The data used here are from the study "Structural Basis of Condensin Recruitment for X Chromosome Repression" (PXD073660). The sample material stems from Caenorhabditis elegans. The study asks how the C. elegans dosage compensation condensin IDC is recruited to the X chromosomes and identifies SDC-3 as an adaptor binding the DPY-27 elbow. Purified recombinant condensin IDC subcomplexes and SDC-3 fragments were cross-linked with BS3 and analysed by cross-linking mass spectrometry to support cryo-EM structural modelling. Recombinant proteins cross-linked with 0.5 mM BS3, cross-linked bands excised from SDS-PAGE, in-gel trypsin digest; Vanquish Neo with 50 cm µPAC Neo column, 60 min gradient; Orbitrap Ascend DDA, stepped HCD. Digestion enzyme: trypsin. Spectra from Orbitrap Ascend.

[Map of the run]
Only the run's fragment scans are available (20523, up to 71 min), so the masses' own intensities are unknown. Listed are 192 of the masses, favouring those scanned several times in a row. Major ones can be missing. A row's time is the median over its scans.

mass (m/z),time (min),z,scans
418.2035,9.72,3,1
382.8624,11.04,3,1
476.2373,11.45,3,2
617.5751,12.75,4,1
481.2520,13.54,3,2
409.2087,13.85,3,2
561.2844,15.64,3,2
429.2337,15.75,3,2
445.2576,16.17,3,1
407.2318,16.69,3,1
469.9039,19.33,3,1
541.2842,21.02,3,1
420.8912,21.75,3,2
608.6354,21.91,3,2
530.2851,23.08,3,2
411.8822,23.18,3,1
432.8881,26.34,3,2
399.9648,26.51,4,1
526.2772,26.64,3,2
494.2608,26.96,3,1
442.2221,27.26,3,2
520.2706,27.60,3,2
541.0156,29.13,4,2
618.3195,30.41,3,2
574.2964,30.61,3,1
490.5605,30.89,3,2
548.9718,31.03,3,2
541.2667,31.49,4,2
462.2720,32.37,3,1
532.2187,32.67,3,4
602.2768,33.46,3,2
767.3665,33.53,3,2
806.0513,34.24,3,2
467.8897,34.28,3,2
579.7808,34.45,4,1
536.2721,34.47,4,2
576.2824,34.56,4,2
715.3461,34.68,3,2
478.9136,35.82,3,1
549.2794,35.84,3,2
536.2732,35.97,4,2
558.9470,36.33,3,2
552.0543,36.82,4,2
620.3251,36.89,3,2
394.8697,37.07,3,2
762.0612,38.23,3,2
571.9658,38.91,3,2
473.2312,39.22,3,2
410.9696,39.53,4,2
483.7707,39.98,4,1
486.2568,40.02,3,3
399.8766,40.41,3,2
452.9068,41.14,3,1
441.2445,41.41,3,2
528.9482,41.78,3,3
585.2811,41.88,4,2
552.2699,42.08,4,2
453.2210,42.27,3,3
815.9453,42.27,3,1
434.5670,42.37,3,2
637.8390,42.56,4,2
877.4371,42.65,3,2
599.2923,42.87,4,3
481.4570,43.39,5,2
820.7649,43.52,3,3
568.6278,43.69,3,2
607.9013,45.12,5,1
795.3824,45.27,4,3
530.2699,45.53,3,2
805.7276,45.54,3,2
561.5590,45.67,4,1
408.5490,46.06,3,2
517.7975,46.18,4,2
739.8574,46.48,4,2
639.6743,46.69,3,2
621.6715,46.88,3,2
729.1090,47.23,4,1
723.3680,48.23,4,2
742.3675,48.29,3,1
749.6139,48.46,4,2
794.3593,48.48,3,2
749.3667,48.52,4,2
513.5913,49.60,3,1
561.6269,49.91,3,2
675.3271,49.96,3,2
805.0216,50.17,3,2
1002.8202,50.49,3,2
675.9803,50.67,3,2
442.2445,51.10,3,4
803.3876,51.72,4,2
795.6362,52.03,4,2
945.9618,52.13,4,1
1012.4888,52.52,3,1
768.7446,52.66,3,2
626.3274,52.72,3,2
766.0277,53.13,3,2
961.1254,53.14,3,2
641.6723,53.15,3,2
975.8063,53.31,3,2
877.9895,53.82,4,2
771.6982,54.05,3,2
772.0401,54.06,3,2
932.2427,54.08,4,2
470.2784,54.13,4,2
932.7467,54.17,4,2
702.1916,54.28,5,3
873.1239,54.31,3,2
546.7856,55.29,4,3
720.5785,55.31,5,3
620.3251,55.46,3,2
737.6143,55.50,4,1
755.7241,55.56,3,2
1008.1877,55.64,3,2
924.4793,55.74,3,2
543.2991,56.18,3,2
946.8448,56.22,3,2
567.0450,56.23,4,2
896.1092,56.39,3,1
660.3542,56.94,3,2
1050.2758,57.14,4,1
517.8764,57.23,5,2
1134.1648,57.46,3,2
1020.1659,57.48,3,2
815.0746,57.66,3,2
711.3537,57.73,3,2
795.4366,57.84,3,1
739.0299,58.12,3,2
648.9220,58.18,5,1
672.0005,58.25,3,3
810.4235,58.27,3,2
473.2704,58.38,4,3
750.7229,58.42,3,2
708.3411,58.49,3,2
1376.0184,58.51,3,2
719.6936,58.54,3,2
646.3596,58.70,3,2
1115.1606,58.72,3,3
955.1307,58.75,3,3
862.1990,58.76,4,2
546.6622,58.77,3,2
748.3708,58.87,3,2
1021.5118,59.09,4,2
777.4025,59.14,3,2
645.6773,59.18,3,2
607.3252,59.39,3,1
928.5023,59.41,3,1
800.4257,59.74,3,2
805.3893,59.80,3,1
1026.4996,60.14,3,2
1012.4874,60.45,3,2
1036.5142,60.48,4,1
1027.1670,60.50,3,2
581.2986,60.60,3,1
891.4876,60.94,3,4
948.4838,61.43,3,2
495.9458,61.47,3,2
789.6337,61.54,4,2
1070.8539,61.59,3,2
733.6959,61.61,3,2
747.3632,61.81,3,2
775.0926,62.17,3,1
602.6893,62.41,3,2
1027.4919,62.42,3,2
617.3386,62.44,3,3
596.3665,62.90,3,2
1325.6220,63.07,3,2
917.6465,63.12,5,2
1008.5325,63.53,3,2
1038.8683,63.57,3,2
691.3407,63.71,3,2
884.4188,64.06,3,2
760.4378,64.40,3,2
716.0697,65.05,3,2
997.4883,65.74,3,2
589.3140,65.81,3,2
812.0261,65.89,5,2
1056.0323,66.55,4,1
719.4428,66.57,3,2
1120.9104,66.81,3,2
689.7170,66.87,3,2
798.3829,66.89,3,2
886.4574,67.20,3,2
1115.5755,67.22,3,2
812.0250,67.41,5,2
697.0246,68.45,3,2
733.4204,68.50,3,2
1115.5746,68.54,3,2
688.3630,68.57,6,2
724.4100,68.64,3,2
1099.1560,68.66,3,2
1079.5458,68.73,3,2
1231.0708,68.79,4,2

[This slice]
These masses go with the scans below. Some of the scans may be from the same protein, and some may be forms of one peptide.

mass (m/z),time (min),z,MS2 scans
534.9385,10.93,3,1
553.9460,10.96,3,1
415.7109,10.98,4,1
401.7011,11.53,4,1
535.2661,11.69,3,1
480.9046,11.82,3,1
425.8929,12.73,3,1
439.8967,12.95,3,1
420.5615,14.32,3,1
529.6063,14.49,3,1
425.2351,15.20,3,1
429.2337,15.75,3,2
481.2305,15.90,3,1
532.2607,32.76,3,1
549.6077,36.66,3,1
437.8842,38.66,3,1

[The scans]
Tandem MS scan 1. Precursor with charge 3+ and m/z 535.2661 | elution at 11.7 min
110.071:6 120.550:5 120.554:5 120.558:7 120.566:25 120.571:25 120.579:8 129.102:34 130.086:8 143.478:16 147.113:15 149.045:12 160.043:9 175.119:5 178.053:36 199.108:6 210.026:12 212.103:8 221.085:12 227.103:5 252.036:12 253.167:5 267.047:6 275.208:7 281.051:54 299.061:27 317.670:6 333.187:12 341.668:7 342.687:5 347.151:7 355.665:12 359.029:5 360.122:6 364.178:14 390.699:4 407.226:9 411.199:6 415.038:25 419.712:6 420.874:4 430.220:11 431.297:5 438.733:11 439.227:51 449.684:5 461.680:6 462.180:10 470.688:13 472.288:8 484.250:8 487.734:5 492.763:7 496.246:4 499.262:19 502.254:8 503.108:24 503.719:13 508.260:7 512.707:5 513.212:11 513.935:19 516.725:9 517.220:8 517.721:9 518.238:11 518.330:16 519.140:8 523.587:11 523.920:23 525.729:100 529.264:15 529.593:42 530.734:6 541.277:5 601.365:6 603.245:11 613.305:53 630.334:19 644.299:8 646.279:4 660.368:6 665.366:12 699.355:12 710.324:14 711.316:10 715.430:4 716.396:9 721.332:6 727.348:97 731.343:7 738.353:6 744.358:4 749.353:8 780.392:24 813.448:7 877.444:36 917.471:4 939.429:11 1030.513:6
Interpretation: IRNDNNPN(+0.98)M(+15.99)SGVKK (confident, 99%)
Protein: Chromosome condensation protein dpy-27 (dpy-27, P48996)
Marked peaks:
| m/z | ion |
|---|---|
| 129.102 | y1-H2O+ |
| 130.086 | y1-NH3+ |
| 147.113 | y1+ |
| 253.167 | b2-NH3+ |
| 275.208 | y2+ |
| 333.187 | y6++ |
| 355.665 | b6-NH3++ |
| 360.122 | internal-PN(+0.98)M(+15.99) |
| 364.178 | b6++ |
| 390.699 | y7++ |
| 407.226 | y8-CH4SO++ |
| 430.220 | y8-H2O++ |
| 431.297 | y4+ |
| 439.227 | y8++ |
| 487.734 | y9-NH3++ |
| 496.246 | y9++ |
| 499.262 | b4+ |
| 513.935 | parent-CH4SO+++ |
| 518.330 | y5+ |
| 529.264 | parent-H2O+++ |
| 529.593 | parent-NH3+++ |
| 601.365 | y6-CH4SO+ |
| 603.245 | internal-PN(+0.98)M(+15.99)SGV |
| 613.305 | b5+ |
| 665.366 | y6+ |
| 699.355 | a6+ |
| 710.324 | b6-NH3+ |
| 716.396 | y7-CH4SO+ |
| 727.348 | b6+ |
| 780.392 | y7+ |
| 813.448 | y8-CH4SO+ |
| 877.444 | y8+ |
| 939.429 | b8+ |

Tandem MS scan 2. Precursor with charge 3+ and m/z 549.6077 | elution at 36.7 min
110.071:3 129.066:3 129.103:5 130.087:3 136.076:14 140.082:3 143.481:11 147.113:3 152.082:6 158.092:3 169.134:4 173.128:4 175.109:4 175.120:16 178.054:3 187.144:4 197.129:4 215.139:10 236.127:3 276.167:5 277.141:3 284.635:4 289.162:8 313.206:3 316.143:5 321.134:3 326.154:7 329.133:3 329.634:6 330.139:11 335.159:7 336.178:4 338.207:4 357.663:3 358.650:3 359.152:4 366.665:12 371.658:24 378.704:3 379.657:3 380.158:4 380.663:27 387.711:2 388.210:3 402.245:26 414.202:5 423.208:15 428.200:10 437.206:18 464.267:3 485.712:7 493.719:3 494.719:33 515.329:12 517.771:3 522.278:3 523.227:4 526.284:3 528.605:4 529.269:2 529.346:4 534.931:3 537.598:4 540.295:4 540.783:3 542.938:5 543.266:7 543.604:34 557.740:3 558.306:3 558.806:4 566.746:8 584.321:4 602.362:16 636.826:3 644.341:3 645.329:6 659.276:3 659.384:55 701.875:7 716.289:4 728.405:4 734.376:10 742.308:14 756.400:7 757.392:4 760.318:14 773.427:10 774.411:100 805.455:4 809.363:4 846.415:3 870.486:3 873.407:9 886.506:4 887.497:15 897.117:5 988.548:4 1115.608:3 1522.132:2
Interpretation: (+43.01)-HRYC(+57.02)TLNGSILNR (doubtful, 35%)
Protein: Chromosome condensation protein dpy-27 (dpy-27, P48996), if the peptide is right
Marked peaks:
| m/z | ion |
|---|---|
| 110.071 | imm H |
| 136.076 | imm Y |
| 158.092 | y1-NH3+ |
| 175.120 | y1+ |
| 289.162 | y2+ |
| 378.704 | y7-NH3++ |
| 402.245 | y3+ |
| 485.712 | b7-H2O++ |
| 494.719 | b7++ |
| 515.329 | y4+ |
| 523.227 | b8++ |
| 543.604 | parent-H2O+++ |
| 557.740 | b9-H2O++ |
| 566.746 | b9++ |
| 602.362 | y5+ |
| 659.384 | y6+ |
| 756.400 | y7-NH3+ |
| 773.427 | y7+ |
| 886.506 | y8+ |

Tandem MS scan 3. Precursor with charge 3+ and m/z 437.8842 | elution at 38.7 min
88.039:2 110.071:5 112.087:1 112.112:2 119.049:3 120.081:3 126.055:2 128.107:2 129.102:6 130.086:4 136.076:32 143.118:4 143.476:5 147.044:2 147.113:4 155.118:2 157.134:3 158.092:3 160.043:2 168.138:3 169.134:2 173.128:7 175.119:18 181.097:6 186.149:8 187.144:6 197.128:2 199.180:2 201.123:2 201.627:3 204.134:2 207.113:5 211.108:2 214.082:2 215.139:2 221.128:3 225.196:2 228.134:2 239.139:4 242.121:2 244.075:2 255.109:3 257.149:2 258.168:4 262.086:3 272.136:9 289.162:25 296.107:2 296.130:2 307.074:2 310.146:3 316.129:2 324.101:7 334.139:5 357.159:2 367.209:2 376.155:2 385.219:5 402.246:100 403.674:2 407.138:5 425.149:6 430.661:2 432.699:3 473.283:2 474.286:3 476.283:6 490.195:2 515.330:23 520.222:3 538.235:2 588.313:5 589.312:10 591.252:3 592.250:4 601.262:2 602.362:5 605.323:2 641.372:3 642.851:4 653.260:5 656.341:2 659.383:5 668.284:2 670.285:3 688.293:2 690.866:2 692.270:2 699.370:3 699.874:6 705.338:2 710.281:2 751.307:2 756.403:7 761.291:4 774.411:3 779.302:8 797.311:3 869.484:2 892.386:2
Interpretation: YC(+57.02)TLN(+0.98)GSILNR (confident, 99%)
Protein: Chromosome condensation protein dpy-27 (dpy-27, P48996)
Marked peaks:
| m/z | ion |
|---|---|
| 112.087 | imm R-NH3 |
| 136.076 | imm Y |
| 158.092 | y1-NH3+ |
| 173.128 | internal-SI-CO |
| 175.119 | y1+ |
| 187.144 | internal-TL-CO |
| 197.128 | internal-TL-H2O |
| 201.123 | internal-SI |
| 201.627 | y3++ |
| 215.139 | internal-TL |
| 228.134 | internal-LN |
| 244.075 | internal-C(+57.02)T-H2O |
| 258.168 | y4++ |
| 262.086 | internal-C(+57.02)T |
| 272.136 | y2-NH3+ |
| 289.162 | y2+ |
| 296.107 | a2+ |
| 324.101 | b2+ |
| 385.219 | y3-NH3+ |
| 402.246 | y3+ |
| 407.138 | b3-H2O+ |
| 425.149 | b3+ |
| 490.195 | internal-C(+57.02)TLN(+0.98) |
| 515.330 | y4+ |
| 520.222 | b4-H2O+ |
| 538.235 | b4+ |
| 602.362 | y5+ |
| 641.372 | y6-H2O+ |
| 653.260 | b5+ |
| 659.383 | y6+ |
| 692.270 | b6-H2O+ |
| 710.281 | b6+ |
| 756.403 | y7-H2O+ |
| 774.411 | y7+ |
| 779.302 | b7-H2O+ |
| 797.311 | b7+ |
| 869.484 | y8-H2O+ |
| 892.386 | b8-H2O+ |

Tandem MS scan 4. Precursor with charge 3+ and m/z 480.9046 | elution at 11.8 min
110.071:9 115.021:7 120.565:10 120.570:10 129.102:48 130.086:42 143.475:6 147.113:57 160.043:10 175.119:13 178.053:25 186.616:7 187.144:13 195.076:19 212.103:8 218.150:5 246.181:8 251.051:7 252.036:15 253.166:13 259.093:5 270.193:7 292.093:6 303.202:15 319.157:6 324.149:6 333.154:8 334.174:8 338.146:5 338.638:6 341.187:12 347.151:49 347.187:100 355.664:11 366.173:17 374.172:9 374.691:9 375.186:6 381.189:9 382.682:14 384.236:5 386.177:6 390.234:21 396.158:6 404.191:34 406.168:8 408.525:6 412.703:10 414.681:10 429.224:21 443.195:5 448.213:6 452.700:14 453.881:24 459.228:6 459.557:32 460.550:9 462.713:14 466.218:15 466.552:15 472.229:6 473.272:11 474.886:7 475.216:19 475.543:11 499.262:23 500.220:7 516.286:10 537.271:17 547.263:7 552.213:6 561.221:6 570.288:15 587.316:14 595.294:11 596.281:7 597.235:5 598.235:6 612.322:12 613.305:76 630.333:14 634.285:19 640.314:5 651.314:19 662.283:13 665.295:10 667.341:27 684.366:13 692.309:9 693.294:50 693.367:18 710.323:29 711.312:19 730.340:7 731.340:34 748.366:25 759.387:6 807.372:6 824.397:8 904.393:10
Interpretation: IRNDNNPNMS(-18.01)GVK (tentative, 40%)
Protein: Chromosome condensation protein dpy-27 (dpy-27, P48996), if the peptide is right
Marked peaks:
| m/z | ion |
|---|---|
| 129.102 | y1-H2O+ |
| 130.086 | y1-NH3+ |
| 147.113 | y1+ |
| 186.616 | y4++ |
| 246.181 | y2+ |
| 253.166 | b2-NH3+ |
| 270.193 | b2+ |
| 303.202 | y3+ |
| 355.664 | b6-NH3++ |
| 384.236 | b3+ |
| 386.177 | internal-RND |
| 404.191 | b7-NH3++ |
| 412.703 | b7++ |
| 499.262 | b4+ |
| 500.220 | internal-RNDN |
| 595.294 | b5-H2O+ |
| 596.281 | b5-NH3+ |
| 613.305 | b5+ |
| 710.323 | b6-NH3+ |
| 807.372 | b7-NH3+ |
| 824.397 | b7+ |

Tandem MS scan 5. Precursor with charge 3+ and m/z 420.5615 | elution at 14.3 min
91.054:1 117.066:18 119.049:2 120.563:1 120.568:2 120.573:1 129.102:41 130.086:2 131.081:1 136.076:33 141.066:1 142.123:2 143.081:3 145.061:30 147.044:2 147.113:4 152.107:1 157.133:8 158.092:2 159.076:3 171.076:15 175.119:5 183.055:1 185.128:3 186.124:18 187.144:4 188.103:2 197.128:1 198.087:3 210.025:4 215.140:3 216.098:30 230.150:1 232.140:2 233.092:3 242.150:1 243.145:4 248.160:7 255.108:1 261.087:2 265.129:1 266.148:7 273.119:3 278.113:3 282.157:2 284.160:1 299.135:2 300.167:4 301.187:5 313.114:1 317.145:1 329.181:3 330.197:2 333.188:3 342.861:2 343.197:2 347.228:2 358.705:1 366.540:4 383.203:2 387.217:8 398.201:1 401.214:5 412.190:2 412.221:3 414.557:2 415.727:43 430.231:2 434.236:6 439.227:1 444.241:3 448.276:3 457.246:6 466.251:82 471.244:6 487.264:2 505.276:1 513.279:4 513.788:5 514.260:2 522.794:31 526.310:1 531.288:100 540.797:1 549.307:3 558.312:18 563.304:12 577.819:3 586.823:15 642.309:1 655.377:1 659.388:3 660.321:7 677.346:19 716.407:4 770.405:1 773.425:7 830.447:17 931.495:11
Interpretation: SGALTGGGKPTTGR (confident, 99%)
Protein: Chromosome condensation protein dpy-27 (dpy-27, P48996)
Marked peaks:
| m/z | ion |
|---|---|
| 117.066 | a2+ |
| 131.081 | internal-TG-CO |
| 141.066 | internal-TG-H2O |
| 145.061 | b2+ |
| 157.133 | internal-AL-CO |
| 158.092 | y1-NH3+ |
| 159.076 | internal-TG |
| 175.119 | y1+ |
| 185.128 | internal-AL |
| 186.124 | internal-GK |
| 187.144 | internal-LT-CO |
| 188.103 | a3+ |
| 197.128 | internal-LT-H2O |
| 198.087 | b3-H2O+ |
| 215.140 | internal-LT |
| 216.098 | b3+ |
| 232.140 | y2+ |
| 242.150 | internal-GAL |
| 243.145 | internal-GGK |
| 266.148 | y5++ |
| 273.119 | internal-TGGG |
| 300.167 | internal-GGGK |
| 301.187 | a4+ |
| 329.181 | b4+ |
| 330.197 | y6++ |
| 333.188 | y3+ |
| 343.197 | internal-GALT |
| 358.705 | y7++ |
| 387.217 | y8++ |
| 412.221 | b5-H2O+ |
| 414.557 | parent-H2O+++ |
| 415.727 | y9++ |
| 430.231 | b5+ |
| 434.236 | y4+ |
| 457.246 | y10-H2O++ |
| 466.251 | y10++ |
| 513.279 | y5-H2O+ |
| 513.788 | y11-H2O++ |
| 514.260 | y5-NH3+ |
| 522.794 | y11++ |
| 531.288 | y5+ |
| 549.307 | y12-H2O++ |
| 558.312 | y12++ |
| 577.819 | y13-H2O++ |
| 586.823 | y13++ |
| 659.388 | y6+ |
| 716.407 | y7+ |
| 773.425 | y8+ |
| 830.447 | y9+ |
| 931.495 | y10+ |

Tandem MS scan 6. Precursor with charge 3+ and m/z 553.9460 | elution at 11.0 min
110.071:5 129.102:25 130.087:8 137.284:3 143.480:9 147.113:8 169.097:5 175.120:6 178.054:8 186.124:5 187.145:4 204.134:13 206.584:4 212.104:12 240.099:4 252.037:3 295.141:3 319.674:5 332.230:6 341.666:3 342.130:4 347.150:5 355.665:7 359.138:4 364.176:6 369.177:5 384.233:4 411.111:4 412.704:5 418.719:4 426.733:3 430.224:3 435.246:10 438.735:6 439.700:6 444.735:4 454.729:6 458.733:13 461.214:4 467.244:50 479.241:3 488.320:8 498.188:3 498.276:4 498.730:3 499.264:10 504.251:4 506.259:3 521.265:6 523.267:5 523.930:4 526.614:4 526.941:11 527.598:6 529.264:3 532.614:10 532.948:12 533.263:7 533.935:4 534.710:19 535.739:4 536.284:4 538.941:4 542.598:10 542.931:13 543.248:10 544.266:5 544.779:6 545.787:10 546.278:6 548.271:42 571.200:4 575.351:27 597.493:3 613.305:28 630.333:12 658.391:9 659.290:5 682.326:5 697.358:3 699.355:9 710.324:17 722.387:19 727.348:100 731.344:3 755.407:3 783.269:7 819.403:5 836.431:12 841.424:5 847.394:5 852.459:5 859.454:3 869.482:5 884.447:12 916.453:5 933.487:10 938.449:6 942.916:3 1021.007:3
Compared with scan 1, the neutral mass is about 56.04 Da heavier. Recurring here: scan 1's b4+, b5+, b6+, b6++ and y1+. Moved by the same mass, divided by the ion's charge: that scan's y7+ to 836.431, y7++ to 418.719, y8+ to 933.487, y8++ to 467.244.
Interpretation: IRNDNNPNM(+15.99)SGVK(+57.02)K (leaning, 75%)
Protein: Chromosome condensation protein dpy-27 (dpy-27, P48996), if the peptide is right
Marked peaks:
| m/z | ion |
|---|---|
| 129.102 | y1-H2O+ |
| 130.087 | y1-NH3+ |
| 147.113 | y1+ |
| 212.104 | internal-NP |
| 332.230 | y2+ |
| 355.665 | b6-NH3++ |
| 359.138 | internal-PNM(+15.99) |
| 364.176 | b6++ |
| 384.233 | b3+ |
| 412.704 | b7++ |
| 418.719 | y7++ |
| 435.246 | y8-CH4SO++ |
| 458.733 | y8-NH3++ |
| 461.214 | b8-NH3++ |
| 467.244 | y8++ |
| 488.320 | y4+ |
| 499.264 | b4+ |
| 532.614 | parent-CH4SO+++ |
| 532.948 | parent-CH4SO+++ iso1 |
| 543.248 | b9++ |
| 548.271 | parent-NH3+++ |
| 575.351 | y5+ |
| 613.305 | b5+ |
| 658.391 | y6-CH4SO+ |
| 699.355 | a6+ |
| 710.324 | b6-NH3+ |
| 722.387 | y6+ |
| 727.348 | b6+ |
| 819.403 | y7-NH3+ |
| 836.431 | y7+ |
| 869.482 | y8-CH4SO+ |
| 916.453 | y8-NH3+ |
| 933.487 | y8+ |
| 938.449 | b8+ |

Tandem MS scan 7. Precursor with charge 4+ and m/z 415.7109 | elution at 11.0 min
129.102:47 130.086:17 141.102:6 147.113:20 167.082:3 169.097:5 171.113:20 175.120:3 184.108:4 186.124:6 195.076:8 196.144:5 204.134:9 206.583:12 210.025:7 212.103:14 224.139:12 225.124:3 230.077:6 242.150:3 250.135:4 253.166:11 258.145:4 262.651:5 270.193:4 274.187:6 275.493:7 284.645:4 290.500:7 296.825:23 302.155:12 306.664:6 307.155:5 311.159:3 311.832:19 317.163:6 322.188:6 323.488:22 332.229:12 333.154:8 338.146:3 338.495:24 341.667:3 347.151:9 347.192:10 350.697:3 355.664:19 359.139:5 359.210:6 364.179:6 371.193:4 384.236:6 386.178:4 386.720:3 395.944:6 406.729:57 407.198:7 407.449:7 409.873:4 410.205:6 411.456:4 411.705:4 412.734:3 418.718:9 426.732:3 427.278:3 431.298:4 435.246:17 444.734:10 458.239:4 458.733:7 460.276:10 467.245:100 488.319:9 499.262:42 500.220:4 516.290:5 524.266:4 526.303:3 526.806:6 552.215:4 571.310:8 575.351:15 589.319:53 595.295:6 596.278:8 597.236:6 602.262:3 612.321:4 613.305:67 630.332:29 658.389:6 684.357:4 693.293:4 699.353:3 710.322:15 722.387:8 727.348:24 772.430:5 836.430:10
Against scan 1, the neutral mass is about 56.04 Da heavier. Recurring here: scan 1's b4+, b5+, b6+, b6++ and y1+. Moved by the same mass, divided by the ion's charge: that scan's y7+ to 836.430, y7++ to 418.718, y8++ to 467.245, y9++ to 524.266.
Interpretation: IRNDNNPNM(+15.99)SGVK(+57.02)K (leaning, 75%)
Protein: Chromosome condensation protein dpy-27 (dpy-27, P48996), if the peptide is right
Marked peaks:
| m/z | ion |
|---|---|
| 129.102 | y1-H2O+ |
| 130.086 | y1-NH3+ |
| 147.113 | y1+ |
| 184.108 | b3-NH3++ |
| 212.103 | internal-NP |
| 230.077 | internal-ND |
| 250.135 | b4++ |
| 253.166 | b2-NH3+ |
| 270.193 | b2+ |
| 307.155 | b5++ |
| 311.832 | y8+++ |
| 332.229 | y2+ |
| 355.664 | b6-NH3++ |
| 359.139 | internal-PNM(+15.99) |
| 364.179 | b6++ |
| 384.236 | b3+ |
| 386.178 | internal-RND |
| 386.720 | y7-CH4SO++ |
| 410.205 | y7-NH3++ |
| 411.456 | parent-NH3++++ |
| 411.705 | parent-NH3++++ iso1 |
| 418.718 | y7++ |
| 431.298 | y3+ |
| 435.246 | y8-CH4SO++ |
| 458.239 | y8-H2O++ |
| 458.733 | y8-NH3++ |
| 467.245 | y8++ |
| 488.319 | y4+ |
| 499.262 | b4+ |
| 500.220 | internal-RNDN |
| 524.266 | y9++ |
| 575.351 | y5+ |
| 595.295 | b5-H2O+ |
| 596.278 | b5-NH3+ |
| 602.262 | internal-PNM(+15.99)SGV |
| 613.305 | b5+ |
| 658.389 | y6-CH4SO+ |
| 699.353 | a6+ |
| 710.322 | b6-NH3+ |
| 722.387 | y6+ |
| 727.348 | b6+ |
| 772.430 | y7-CH4SO+ |
| 836.430 | y7+ |

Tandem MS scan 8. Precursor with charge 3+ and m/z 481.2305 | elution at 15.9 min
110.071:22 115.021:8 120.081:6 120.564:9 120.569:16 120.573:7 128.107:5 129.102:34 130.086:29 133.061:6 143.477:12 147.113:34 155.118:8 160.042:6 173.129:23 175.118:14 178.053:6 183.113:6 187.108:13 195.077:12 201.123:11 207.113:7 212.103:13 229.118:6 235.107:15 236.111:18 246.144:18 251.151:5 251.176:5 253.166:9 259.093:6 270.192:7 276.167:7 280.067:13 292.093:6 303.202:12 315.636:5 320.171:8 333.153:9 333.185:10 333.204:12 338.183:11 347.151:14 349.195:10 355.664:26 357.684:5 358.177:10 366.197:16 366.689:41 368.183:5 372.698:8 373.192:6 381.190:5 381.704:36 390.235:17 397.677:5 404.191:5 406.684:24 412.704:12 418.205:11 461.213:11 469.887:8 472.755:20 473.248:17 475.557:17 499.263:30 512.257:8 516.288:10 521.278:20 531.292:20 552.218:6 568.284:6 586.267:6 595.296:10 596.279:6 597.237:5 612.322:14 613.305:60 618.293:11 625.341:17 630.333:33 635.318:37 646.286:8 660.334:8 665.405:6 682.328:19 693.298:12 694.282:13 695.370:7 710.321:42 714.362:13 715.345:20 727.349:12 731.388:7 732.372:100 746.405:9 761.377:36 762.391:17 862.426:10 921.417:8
Interpretation: IRNDNN(-17.03)PNMSGVK (tentative, 40%)
Protein: Chromosome condensation protein dpy-27 (dpy-27, P48996), if the peptide is right
Marked peaks:
| m/z | ion |
|---|---|
| 129.102 | y1-H2O+ |
| 130.086 | y1-NH3+ |
| 147.113 | y1+ |
| 187.108 | y4-NH3++ |
| 195.077 | internal-N(-17.03)P |
| 212.103 | internal-PN |
| 253.166 | b2-NH3+ |
| 270.192 | b2+ |
| 303.202 | y3+ |
| 347.151 | b6-NH3++ |
| 355.664 | b6++ |
| 357.684 | y7-H2O++ |
| 358.177 | y7-NH3++ |
| 366.689 | y7++ |
| 390.235 | y4+ |
| 404.191 | b7++ |
| 406.684 | y8-NH3++ |
| 461.213 | b8++ |
| 475.557 | parent-NH3+++ |
| 499.263 | b4+ |
| 521.278 | y5+ |
| 586.267 | internal-PNMSGV |
| 595.296 | b5-H2O+ |
| 596.279 | b5-NH3+ |
| 613.305 | b5+ |
| 618.293 | y6-NH3+ |
| 635.318 | y6+ |
| 682.328 | a6+ |
| 693.298 | b6-NH3+ |
| 710.321 | b6+ |
| 714.362 | y7-H2O+ |
| 715.345 | y7-NH3+ |
| 732.372 | y7+ |
| 921.417 | b8+ |

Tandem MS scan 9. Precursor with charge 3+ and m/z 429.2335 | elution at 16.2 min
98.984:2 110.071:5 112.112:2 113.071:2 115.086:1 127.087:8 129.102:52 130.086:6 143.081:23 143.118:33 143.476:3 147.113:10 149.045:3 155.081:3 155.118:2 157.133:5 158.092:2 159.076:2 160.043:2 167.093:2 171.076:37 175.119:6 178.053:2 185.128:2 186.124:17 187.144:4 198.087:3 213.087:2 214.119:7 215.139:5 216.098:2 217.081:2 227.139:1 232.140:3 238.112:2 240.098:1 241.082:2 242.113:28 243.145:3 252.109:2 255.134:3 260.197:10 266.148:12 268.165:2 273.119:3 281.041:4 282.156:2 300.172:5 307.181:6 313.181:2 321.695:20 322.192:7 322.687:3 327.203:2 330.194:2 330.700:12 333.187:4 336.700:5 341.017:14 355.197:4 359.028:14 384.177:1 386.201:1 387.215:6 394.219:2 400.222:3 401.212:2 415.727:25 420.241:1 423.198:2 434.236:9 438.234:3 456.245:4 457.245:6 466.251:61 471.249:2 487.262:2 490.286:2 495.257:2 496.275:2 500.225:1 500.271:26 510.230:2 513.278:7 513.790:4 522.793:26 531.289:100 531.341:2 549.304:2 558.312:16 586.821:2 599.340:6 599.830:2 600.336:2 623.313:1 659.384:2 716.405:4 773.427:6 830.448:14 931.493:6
Relative to scan 5, the neutral mass is about 26.02 Da heavier. The peaks in common include scan 5's y8++, y9+, y9++, y10+, y10++, y11++, y12++ and y13++. Moved by the same mass: that scan's b2+ to 171.076, b3+ to 242.113, b4+ to 355.197, b5+ to 456.245.
Interpretation: (+26.02)-SGALTGGGKPTTGR (leaning, 75%)
Protein: Chromosome condensation protein dpy-27 (dpy-27, P48996), if the peptide is right
Marked peaks:
| m/z | ion |
|---|---|
| 143.081 | a2+ |
| 157.133 | internal-AL-CO |
| 158.092 | y1-NH3+ |
| 159.076 | internal-TG |
| 171.076 | b2+ |
| 175.119 | y1+ |
| 185.128 | internal-AL |
| 186.124 | internal-GK |
| 187.144 | internal-LT-CO |
| 198.087 | internal-TGG-H2O |
| 214.119 | a3+ |
| 215.139 | internal-LT |
| 216.098 | internal-TGG |
| 232.140 | y2+ |
| 242.113 | b3+ |
| 243.145 | internal-GGK |
| 266.148 | y5++ |
| 273.119 | internal-TGGG |
| 327.203 | a4+ |
| 330.194 | y6++ |
| 333.187 | y3+ |
| 355.197 | b4+ |
| 387.215 | y8++ |
| 415.727 | y9++ |
| 434.236 | y4+ |
| 438.234 | b5-H2O+ |
| 456.245 | b5+ |
| 457.245 | y10-H2O++ |
| 466.251 | y10++ |
| 495.257 | b6-H2O+ |
| 513.278 | y5-H2O+ |
| 513.790 | y11-H2O++ |
| 522.793 | y11++ |
| 531.289 | y5+ |
| 549.304 | y12-H2O++ |
| 558.312 | y12++ |
| 586.821 | y13++ |
| 659.384 | y6+ |
| 716.405 | y7+ |
| 773.427 | y8+ |
| 830.448 | y9+ |
| 931.493 | y10+ |

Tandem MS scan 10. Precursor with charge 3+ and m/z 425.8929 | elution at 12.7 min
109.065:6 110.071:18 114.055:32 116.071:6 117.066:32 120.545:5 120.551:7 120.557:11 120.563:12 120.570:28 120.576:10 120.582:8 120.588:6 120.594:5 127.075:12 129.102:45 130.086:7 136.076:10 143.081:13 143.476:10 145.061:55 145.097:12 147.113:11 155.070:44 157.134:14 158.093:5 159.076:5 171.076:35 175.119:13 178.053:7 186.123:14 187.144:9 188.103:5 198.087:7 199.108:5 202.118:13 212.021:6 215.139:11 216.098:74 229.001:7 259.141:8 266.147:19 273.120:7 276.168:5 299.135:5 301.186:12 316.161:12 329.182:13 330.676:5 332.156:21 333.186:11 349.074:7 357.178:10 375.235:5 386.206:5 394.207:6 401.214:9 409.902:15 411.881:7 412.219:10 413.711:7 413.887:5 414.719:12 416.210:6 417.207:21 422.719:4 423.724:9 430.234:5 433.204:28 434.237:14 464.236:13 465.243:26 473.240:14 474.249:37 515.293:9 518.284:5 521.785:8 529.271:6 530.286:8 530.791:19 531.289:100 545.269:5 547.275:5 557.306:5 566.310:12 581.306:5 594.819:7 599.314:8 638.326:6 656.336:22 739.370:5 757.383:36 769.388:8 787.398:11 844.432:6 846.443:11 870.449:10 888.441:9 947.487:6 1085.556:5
Interpretation: none found

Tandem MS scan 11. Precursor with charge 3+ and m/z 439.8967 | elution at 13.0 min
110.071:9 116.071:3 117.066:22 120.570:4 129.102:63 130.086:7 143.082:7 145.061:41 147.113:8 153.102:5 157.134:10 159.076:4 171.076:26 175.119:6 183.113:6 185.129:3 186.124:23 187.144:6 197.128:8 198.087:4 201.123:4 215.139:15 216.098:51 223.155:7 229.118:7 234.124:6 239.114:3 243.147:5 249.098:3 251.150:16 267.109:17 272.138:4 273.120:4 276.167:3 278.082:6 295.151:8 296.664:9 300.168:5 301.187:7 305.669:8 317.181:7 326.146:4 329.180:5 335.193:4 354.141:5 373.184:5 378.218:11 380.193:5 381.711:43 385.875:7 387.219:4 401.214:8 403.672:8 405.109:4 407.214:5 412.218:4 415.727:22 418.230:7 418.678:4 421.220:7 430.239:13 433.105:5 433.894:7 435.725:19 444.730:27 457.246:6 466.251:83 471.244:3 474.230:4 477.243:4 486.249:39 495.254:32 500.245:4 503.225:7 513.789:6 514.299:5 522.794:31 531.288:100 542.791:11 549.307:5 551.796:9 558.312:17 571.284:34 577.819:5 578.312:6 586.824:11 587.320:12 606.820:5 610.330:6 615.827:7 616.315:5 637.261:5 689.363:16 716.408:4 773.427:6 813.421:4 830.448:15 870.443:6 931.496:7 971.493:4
Interpretation: not identified

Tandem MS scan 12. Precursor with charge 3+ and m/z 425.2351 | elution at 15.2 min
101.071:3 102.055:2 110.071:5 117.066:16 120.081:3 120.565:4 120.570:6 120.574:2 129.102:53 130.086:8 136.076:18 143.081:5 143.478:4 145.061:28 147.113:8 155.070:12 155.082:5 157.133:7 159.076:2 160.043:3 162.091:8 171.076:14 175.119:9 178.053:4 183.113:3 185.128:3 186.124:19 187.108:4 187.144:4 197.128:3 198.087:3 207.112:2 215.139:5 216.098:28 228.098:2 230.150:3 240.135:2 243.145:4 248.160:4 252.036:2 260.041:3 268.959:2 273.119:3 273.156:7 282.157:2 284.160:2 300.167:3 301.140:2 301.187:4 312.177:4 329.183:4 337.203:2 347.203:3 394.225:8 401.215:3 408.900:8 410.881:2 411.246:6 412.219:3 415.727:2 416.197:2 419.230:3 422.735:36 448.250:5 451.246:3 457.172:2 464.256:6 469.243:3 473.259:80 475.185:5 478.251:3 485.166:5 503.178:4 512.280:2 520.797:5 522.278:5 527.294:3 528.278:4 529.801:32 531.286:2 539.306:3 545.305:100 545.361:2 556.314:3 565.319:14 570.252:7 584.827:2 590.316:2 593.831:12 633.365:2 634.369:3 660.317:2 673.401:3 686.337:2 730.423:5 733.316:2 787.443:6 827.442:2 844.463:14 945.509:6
Interpretation: SGALTGGGKPTTGR(+14.02) (tentative, 50%)
Protein: Chromosome condensation protein dpy-27 (dpy-27, P48996), if the peptide is right
Marked peaks:
| m/z | ion |
|---|---|
| 117.066 | a2+ |
| 145.061 | b2+ |
| 157.133 | internal-AL-CO |
| 159.076 | internal-TG |
| 185.128 | internal-AL |
| 186.124 | internal-GK |
| 187.144 | internal-LT-CO |
| 197.128 | internal-LT-H2O |
| 198.087 | b3-H2O+ |
| 215.139 | internal-LT |
| 216.098 | b3+ |
| 243.145 | internal-GGK |
| 273.119 | internal-TGGG |
| 273.156 | y5++ |
| 300.167 | internal-GGGK |
| 301.187 | a4+ |
| 329.183 | b4+ |
| 337.203 | y6++ |
| 347.203 | y3+ |
| 394.225 | y8++ |
| 412.219 | b5-H2O+ |
| 419.230 | parent-H2O+++ |
| 422.735 | y9++ |
| 448.250 | y4+ |
| 469.243 | b6-H2O+ |
| 473.259 | y10++ |
| 520.797 | y11-H2O++ |
| 527.294 | y5-H2O+ |
| 528.278 | y5-NH3+ |
| 529.801 | y11++ |
| 545.305 | y5+ |
| 556.314 | y12-H2O++ |
| 565.319 | y12++ |
| 584.827 | y13-H2O++ |
| 593.831 | y13++ |
| 673.401 | y6+ |
| 730.423 | y7+ |
| 787.443 | y8+ |
| 827.442 | y9-NH3+ |
| 844.463 | y9+ |
| 945.509 | y10+ |

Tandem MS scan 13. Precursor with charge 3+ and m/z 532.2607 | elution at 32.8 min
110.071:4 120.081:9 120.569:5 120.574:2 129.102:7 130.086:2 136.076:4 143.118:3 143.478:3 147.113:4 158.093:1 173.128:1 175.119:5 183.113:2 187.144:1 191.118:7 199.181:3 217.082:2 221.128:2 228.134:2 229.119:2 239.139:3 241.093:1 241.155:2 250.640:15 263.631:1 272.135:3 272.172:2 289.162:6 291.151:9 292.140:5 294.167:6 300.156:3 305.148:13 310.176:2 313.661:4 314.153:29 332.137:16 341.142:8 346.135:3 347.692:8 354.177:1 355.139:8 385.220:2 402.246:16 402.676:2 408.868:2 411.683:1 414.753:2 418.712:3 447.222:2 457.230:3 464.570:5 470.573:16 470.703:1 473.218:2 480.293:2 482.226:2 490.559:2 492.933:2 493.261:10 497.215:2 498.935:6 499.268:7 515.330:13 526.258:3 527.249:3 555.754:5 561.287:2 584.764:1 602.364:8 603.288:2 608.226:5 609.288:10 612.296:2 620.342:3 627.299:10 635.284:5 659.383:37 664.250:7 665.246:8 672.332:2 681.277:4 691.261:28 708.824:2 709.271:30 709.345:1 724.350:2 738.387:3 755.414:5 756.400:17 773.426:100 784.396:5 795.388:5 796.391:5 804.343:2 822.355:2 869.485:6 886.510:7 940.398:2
Relative to scan 3, the neutral mass is about 283.13 Da heavier. The peaks in common include scan 3's y1+, y2+, y3+, y4+, y5+ and y6+.
Interpretation: HRYC(+47.98)TLNGSILNR (fairly confident, 90%)
Protein: Chromosome condensation protein dpy-27 (dpy-27, P48996)
Marked peaks:
| m/z | ion |
|---|---|
| 110.071 | imm H |
| 136.076 | imm Y |
| 158.093 | y1-NH3+ |
| 175.119 | y1+ |
| 228.134 | internal-LN |
| 229.119 | b3++ |
| 272.135 | y2-NH3+ |
| 289.162 | y2+ |
| 294.167 | b2+ |
| 346.135 | b5-H2O++ |
| 355.139 | b5++ |
| 385.220 | y3-NH3+ |
| 402.246 | y3+ |
| 402.676 | b6-H2O++ |
| 411.683 | b6++ |
| 457.230 | b3+ |
| 497.215 | b8++ |
| 515.330 | y4+ |
| 526.258 | parent-H2O+++ |
| 602.364 | y5+ |
| 608.226 | b4+ |
| 659.383 | y6+ |
| 681.277 | a5+ |
| 691.261 | b5-H2O+ |
| 709.271 | b5+ |
| 755.414 | y7-H2O+ |
| 756.400 | y7-NH3+ |
| 773.426 | y7+ |
| 804.343 | b6-H2O+ |
| 822.355 | b6+ |
| 869.485 | y8-NH3+ |
| 886.510 | y8+ |

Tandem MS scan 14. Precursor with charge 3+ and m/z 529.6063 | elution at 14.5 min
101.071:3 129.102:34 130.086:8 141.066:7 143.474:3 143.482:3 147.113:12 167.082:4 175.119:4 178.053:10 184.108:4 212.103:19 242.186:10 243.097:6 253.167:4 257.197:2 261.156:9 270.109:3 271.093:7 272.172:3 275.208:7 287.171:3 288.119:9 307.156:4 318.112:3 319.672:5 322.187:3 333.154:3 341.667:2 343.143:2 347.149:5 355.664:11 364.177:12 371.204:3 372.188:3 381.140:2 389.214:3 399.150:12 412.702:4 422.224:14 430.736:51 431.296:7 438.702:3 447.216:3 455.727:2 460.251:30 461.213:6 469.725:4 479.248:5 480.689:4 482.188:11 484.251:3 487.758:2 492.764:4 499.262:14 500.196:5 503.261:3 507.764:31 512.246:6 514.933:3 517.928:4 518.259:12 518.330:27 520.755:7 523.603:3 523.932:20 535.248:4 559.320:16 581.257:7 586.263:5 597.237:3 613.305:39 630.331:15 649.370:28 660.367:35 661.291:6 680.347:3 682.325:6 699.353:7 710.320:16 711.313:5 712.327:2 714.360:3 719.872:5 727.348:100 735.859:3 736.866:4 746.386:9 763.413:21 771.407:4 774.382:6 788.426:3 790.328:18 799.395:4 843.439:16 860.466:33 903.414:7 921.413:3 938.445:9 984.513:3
Relative to scan 1, this peptide measures about 16.98 Da lighter. Shared peaks include that scan's b4+, b5+, b6+, b6++, y1+, y2+, y4+ and y5+. Shifted by that mass, divided by the ion's charge: scan 1's y7+ to 763.413, y8+ to 860.466, y8++ to 430.736, y9++ to 487.758.
Interpretation: IRNDNNPNMSGVKK (confident, 99%)
Protein: Chromosome condensation protein dpy-27 (dpy-27, P48996)
Marked peaks:
| m/z | ion |
|---|---|
| 129.102 | y1-H2O+ |
| 130.086 | y1-NH3+ |
| 147.113 | y1+ |
| 184.108 | b3-NH3++ |
| 212.103 | internal-NP |
| 253.167 | b2-NH3+ |
| 257.197 | y2-H2O+ |
| 275.208 | y2+ |
| 307.156 | b5++ |
| 343.143 | internal-PNM |
| 355.664 | b6-NH3++ |
| 364.177 | b6++ |
| 412.702 | b7++ |
| 422.224 | y8-NH3++ |
| 430.736 | y8++ |
| 431.296 | y4+ |
| 461.213 | b8-NH3++ |
| 469.725 | b8++ |
| 479.248 | y9-NH3++ |
| 487.758 | y9++ |
| 499.262 | b4+ |
| 518.330 | y5+ |
| 523.603 | parent-H2O+++ |
| 523.932 | parent-NH3+++ |
| 535.248 | b9++ |
| 586.263 | internal-PNMSGV |
| 613.305 | b5+ |
| 649.370 | y6+ |
| 699.353 | a6+ |
| 710.320 | b6-NH3+ |
| 727.348 | b6+ |
| 746.386 | y7-NH3+ |
| 763.413 | y7+ |
| 843.439 | y8-NH3+ |
| 860.466 | y8+ |
| 921.413 | b8-NH3+ |
| 938.445 | b8+ |

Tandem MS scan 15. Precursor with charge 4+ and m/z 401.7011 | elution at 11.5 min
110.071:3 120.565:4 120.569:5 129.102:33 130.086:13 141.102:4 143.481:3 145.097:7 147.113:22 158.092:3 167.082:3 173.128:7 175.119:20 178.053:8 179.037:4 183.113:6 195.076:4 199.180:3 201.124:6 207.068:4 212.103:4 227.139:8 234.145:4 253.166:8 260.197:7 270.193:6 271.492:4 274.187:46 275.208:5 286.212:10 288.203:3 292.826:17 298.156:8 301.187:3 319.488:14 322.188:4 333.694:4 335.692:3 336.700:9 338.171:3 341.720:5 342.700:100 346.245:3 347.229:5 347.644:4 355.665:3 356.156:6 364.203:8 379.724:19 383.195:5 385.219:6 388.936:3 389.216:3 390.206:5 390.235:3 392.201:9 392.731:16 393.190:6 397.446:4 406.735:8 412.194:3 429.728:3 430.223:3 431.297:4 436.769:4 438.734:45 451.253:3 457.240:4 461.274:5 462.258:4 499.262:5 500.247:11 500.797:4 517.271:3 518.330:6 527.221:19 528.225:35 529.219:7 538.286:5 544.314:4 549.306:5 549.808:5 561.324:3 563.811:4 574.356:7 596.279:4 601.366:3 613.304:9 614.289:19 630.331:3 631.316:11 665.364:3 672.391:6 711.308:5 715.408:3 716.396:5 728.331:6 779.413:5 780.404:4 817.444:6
The same neutral mass as scan 1, in a different charge state and at about the same time. A modification may sit on another residue here, which would move the fragments between the two sites. Recurring here: that scan's y1+, y2+, y4+, y5+ and y6+.
Interpretation: IRN(+0.98)DNNPNM(+15.99)SGVKK (leaning, 75%); IRNDN(+0.98)NPNM(+15.99)SGVKK (doubtful, 15%); IRNDNN(+0.98)PNM(+15.99)SGVKK (doubtful, 5%)
These differ only in where the modification sits.
Protein: Chromosome condensation protein dpy-27 (dpy-27, P48996)
Marked peaks (first sequence):
| m/z | ion |
|---|---|
| 129.102 | y1-H2O+ |
| 130.086 | y1-NH3+ |
| 147.113 | y1+ |
| 253.166 | b2-NH3+ |
| 270.193 | b2+ |
| 275.208 | y2+ |
| 292.826 | y8+++ |
| 355.665 | b6-H2O++ |
| 356.156 | b6-NH3++ |
| 385.219 | b3+ |
| 390.206 | y7++ |
| 397.446 | parent-NH3++++ |
| 406.735 | y8-CH4SO++ |
| 429.728 | y8-H2O++ |
| 430.223 | y8-NH3++ |
| 431.297 | y4+ |
| 438.734 | y8++ |
| 500.247 | b4+ |
| 518.330 | y5+ |
| 596.279 | b5-H2O+ |
| 601.366 | y6-CH4SO+ |
| 614.289 | b5+ |
| 665.364 | y6+ |
| 711.308 | b6-NH3+ |
| 715.408 | y7-CH4SO+ |
| 728.331 | b6+ |
| 779.413 | y7+ |

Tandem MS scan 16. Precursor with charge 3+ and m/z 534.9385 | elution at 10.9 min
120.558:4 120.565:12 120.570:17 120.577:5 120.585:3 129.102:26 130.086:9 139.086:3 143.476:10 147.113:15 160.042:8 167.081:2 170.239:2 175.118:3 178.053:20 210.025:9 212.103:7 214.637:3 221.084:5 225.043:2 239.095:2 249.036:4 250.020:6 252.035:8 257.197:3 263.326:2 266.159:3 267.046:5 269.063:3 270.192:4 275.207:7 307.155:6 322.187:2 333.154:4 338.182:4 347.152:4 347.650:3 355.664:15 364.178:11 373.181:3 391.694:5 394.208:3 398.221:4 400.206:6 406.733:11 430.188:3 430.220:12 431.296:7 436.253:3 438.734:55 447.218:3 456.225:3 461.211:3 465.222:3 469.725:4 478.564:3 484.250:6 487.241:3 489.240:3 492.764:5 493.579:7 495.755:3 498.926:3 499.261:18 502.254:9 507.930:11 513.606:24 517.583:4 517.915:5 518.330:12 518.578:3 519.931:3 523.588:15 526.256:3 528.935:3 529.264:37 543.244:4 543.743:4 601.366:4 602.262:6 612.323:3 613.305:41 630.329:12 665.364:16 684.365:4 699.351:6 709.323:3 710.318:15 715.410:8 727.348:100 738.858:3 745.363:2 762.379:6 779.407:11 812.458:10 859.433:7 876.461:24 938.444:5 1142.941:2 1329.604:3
Against scan 1, the neutral mass is about 0.98 Da lighter. Shared peaks include that scan's b5+, b6+, b6++, y1+, y2+, y4+, y5+ and y6+. Shifted by that mass, divided by the ion's charge: scan 1's b8+ to 938.444, y7+ to 779.407, y8+ to 876.461, y8++ to 438.734, y9++ to 495.755.
Interpretation: IRNDNNPNM(+15.99)SGVKK (confident, 99%)
Protein: Chromosome condensation protein dpy-27 (dpy-27, P48996)
Marked peaks:
| m/z | ion |
|---|---|
| 129.102 | y1-H2O+ |
| 130.086 | y1-NH3+ |
| 147.113 | y1+ |
| 212.103 | internal-NP |
| 257.197 | y2-H2O+ |
| 270.192 | b2+ |
| 275.207 | y2+ |
| 307.155 | b5++ |
| 355.664 | b6-NH3++ |
| 364.178 | b6++ |
| 406.733 | y8-CH4SO++ |
| 430.220 | y8-NH3++ |
| 431.296 | y4+ |
| 438.734 | y8++ |
| 461.211 | b8-NH3++ |
| 469.725 | b8++ |
| 487.241 | y9-NH3++ |
| 495.755 | y9++ |
| 499.261 | b4+ |
| 513.606 | parent-CH4SO+++ |
| 518.330 | y5+ |
| 528.935 | parent-H2O+++ |
| 529.264 | parent-NH3+++ |
| 543.244 | b9++ |
| 543.743 | b9++ iso1 |
| 601.366 | y6-CH4SO+ |
| 602.262 | internal-PNM(+15.99)SGV |
| 613.305 | b5+ |
| 665.364 | y6+ |
| 699.351 | a6+ |
| 710.318 | b6-NH3+ |
| 715.410 | y7-CH4SO+ |
| 727.348 | b6+ |
| 745.363 | y13++ |
| 762.379 | y7-NH3+ |
| 779.407 | y7+ |
| 812.458 | y8-CH4SO+ |
| 859.433 | y8-NH3+ |
| 876.461 | y8+ |
| 938.444 | b8+ |

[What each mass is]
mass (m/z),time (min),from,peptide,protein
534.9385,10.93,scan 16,IRNDNNPNM(+15.99)SGVKK,dpy-27
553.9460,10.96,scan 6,IRNDNNPNM(+15.99)SGVK(+57.02)K (uncertain),"dpy-27, if the peptide is right"
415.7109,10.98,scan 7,IRNDNNPNM(+15.99)SGVK(+57.02)K (uncertain),"dpy-27, if the peptide is right"
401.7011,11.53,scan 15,IRN(+0.98)DNNPNM(+15.99)SGVKK (site uncertain),dpy-27
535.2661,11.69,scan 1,IRNDNNPN(+0.98)M(+15.99)SGVKK,dpy-27
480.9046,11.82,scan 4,IRNDNNPNMS(-18.01)GVK (only a guess),"dpy-27, if the peptide is right"
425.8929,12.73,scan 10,unknown,-
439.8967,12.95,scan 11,unknown,-
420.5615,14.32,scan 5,SGALTGGGKPTTGR,dpy-27
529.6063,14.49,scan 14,IRNDNNPNMSGVKK,dpy-27
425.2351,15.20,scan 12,SGALTGGGKPTTGR(+14.02) (only a guess),"dpy-27, if the peptide is right"
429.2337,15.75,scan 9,(+26.02)-SGALTGGGKPTTGR (uncertain),"dpy-27, if the peptide is right"
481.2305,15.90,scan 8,IRNDNN(-17.03)PNMSGVK (only a guess),"dpy-27, if the peptide is right"
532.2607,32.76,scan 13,HRYC(+47.98)TLNGSILNR,dpy-27
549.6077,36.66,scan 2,(+43.01)-HRYC(+57.02)TLNGSILNR (only a guess),"dpy-27, if the peptide is right"
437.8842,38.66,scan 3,YC(+57.02)TLN(+0.98)GSILNR,dpy-27

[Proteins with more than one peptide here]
- Scans 1, 3, 5, 13, 14, 15 and 16: 4 peptides of Chromosome condensation protein dpy-27 (dpy-27, P48996). These scans cover residues 744-784 of its 1469 residues. Scans 2, 4, 6, 7, 8, 9 and 12 may belong here too.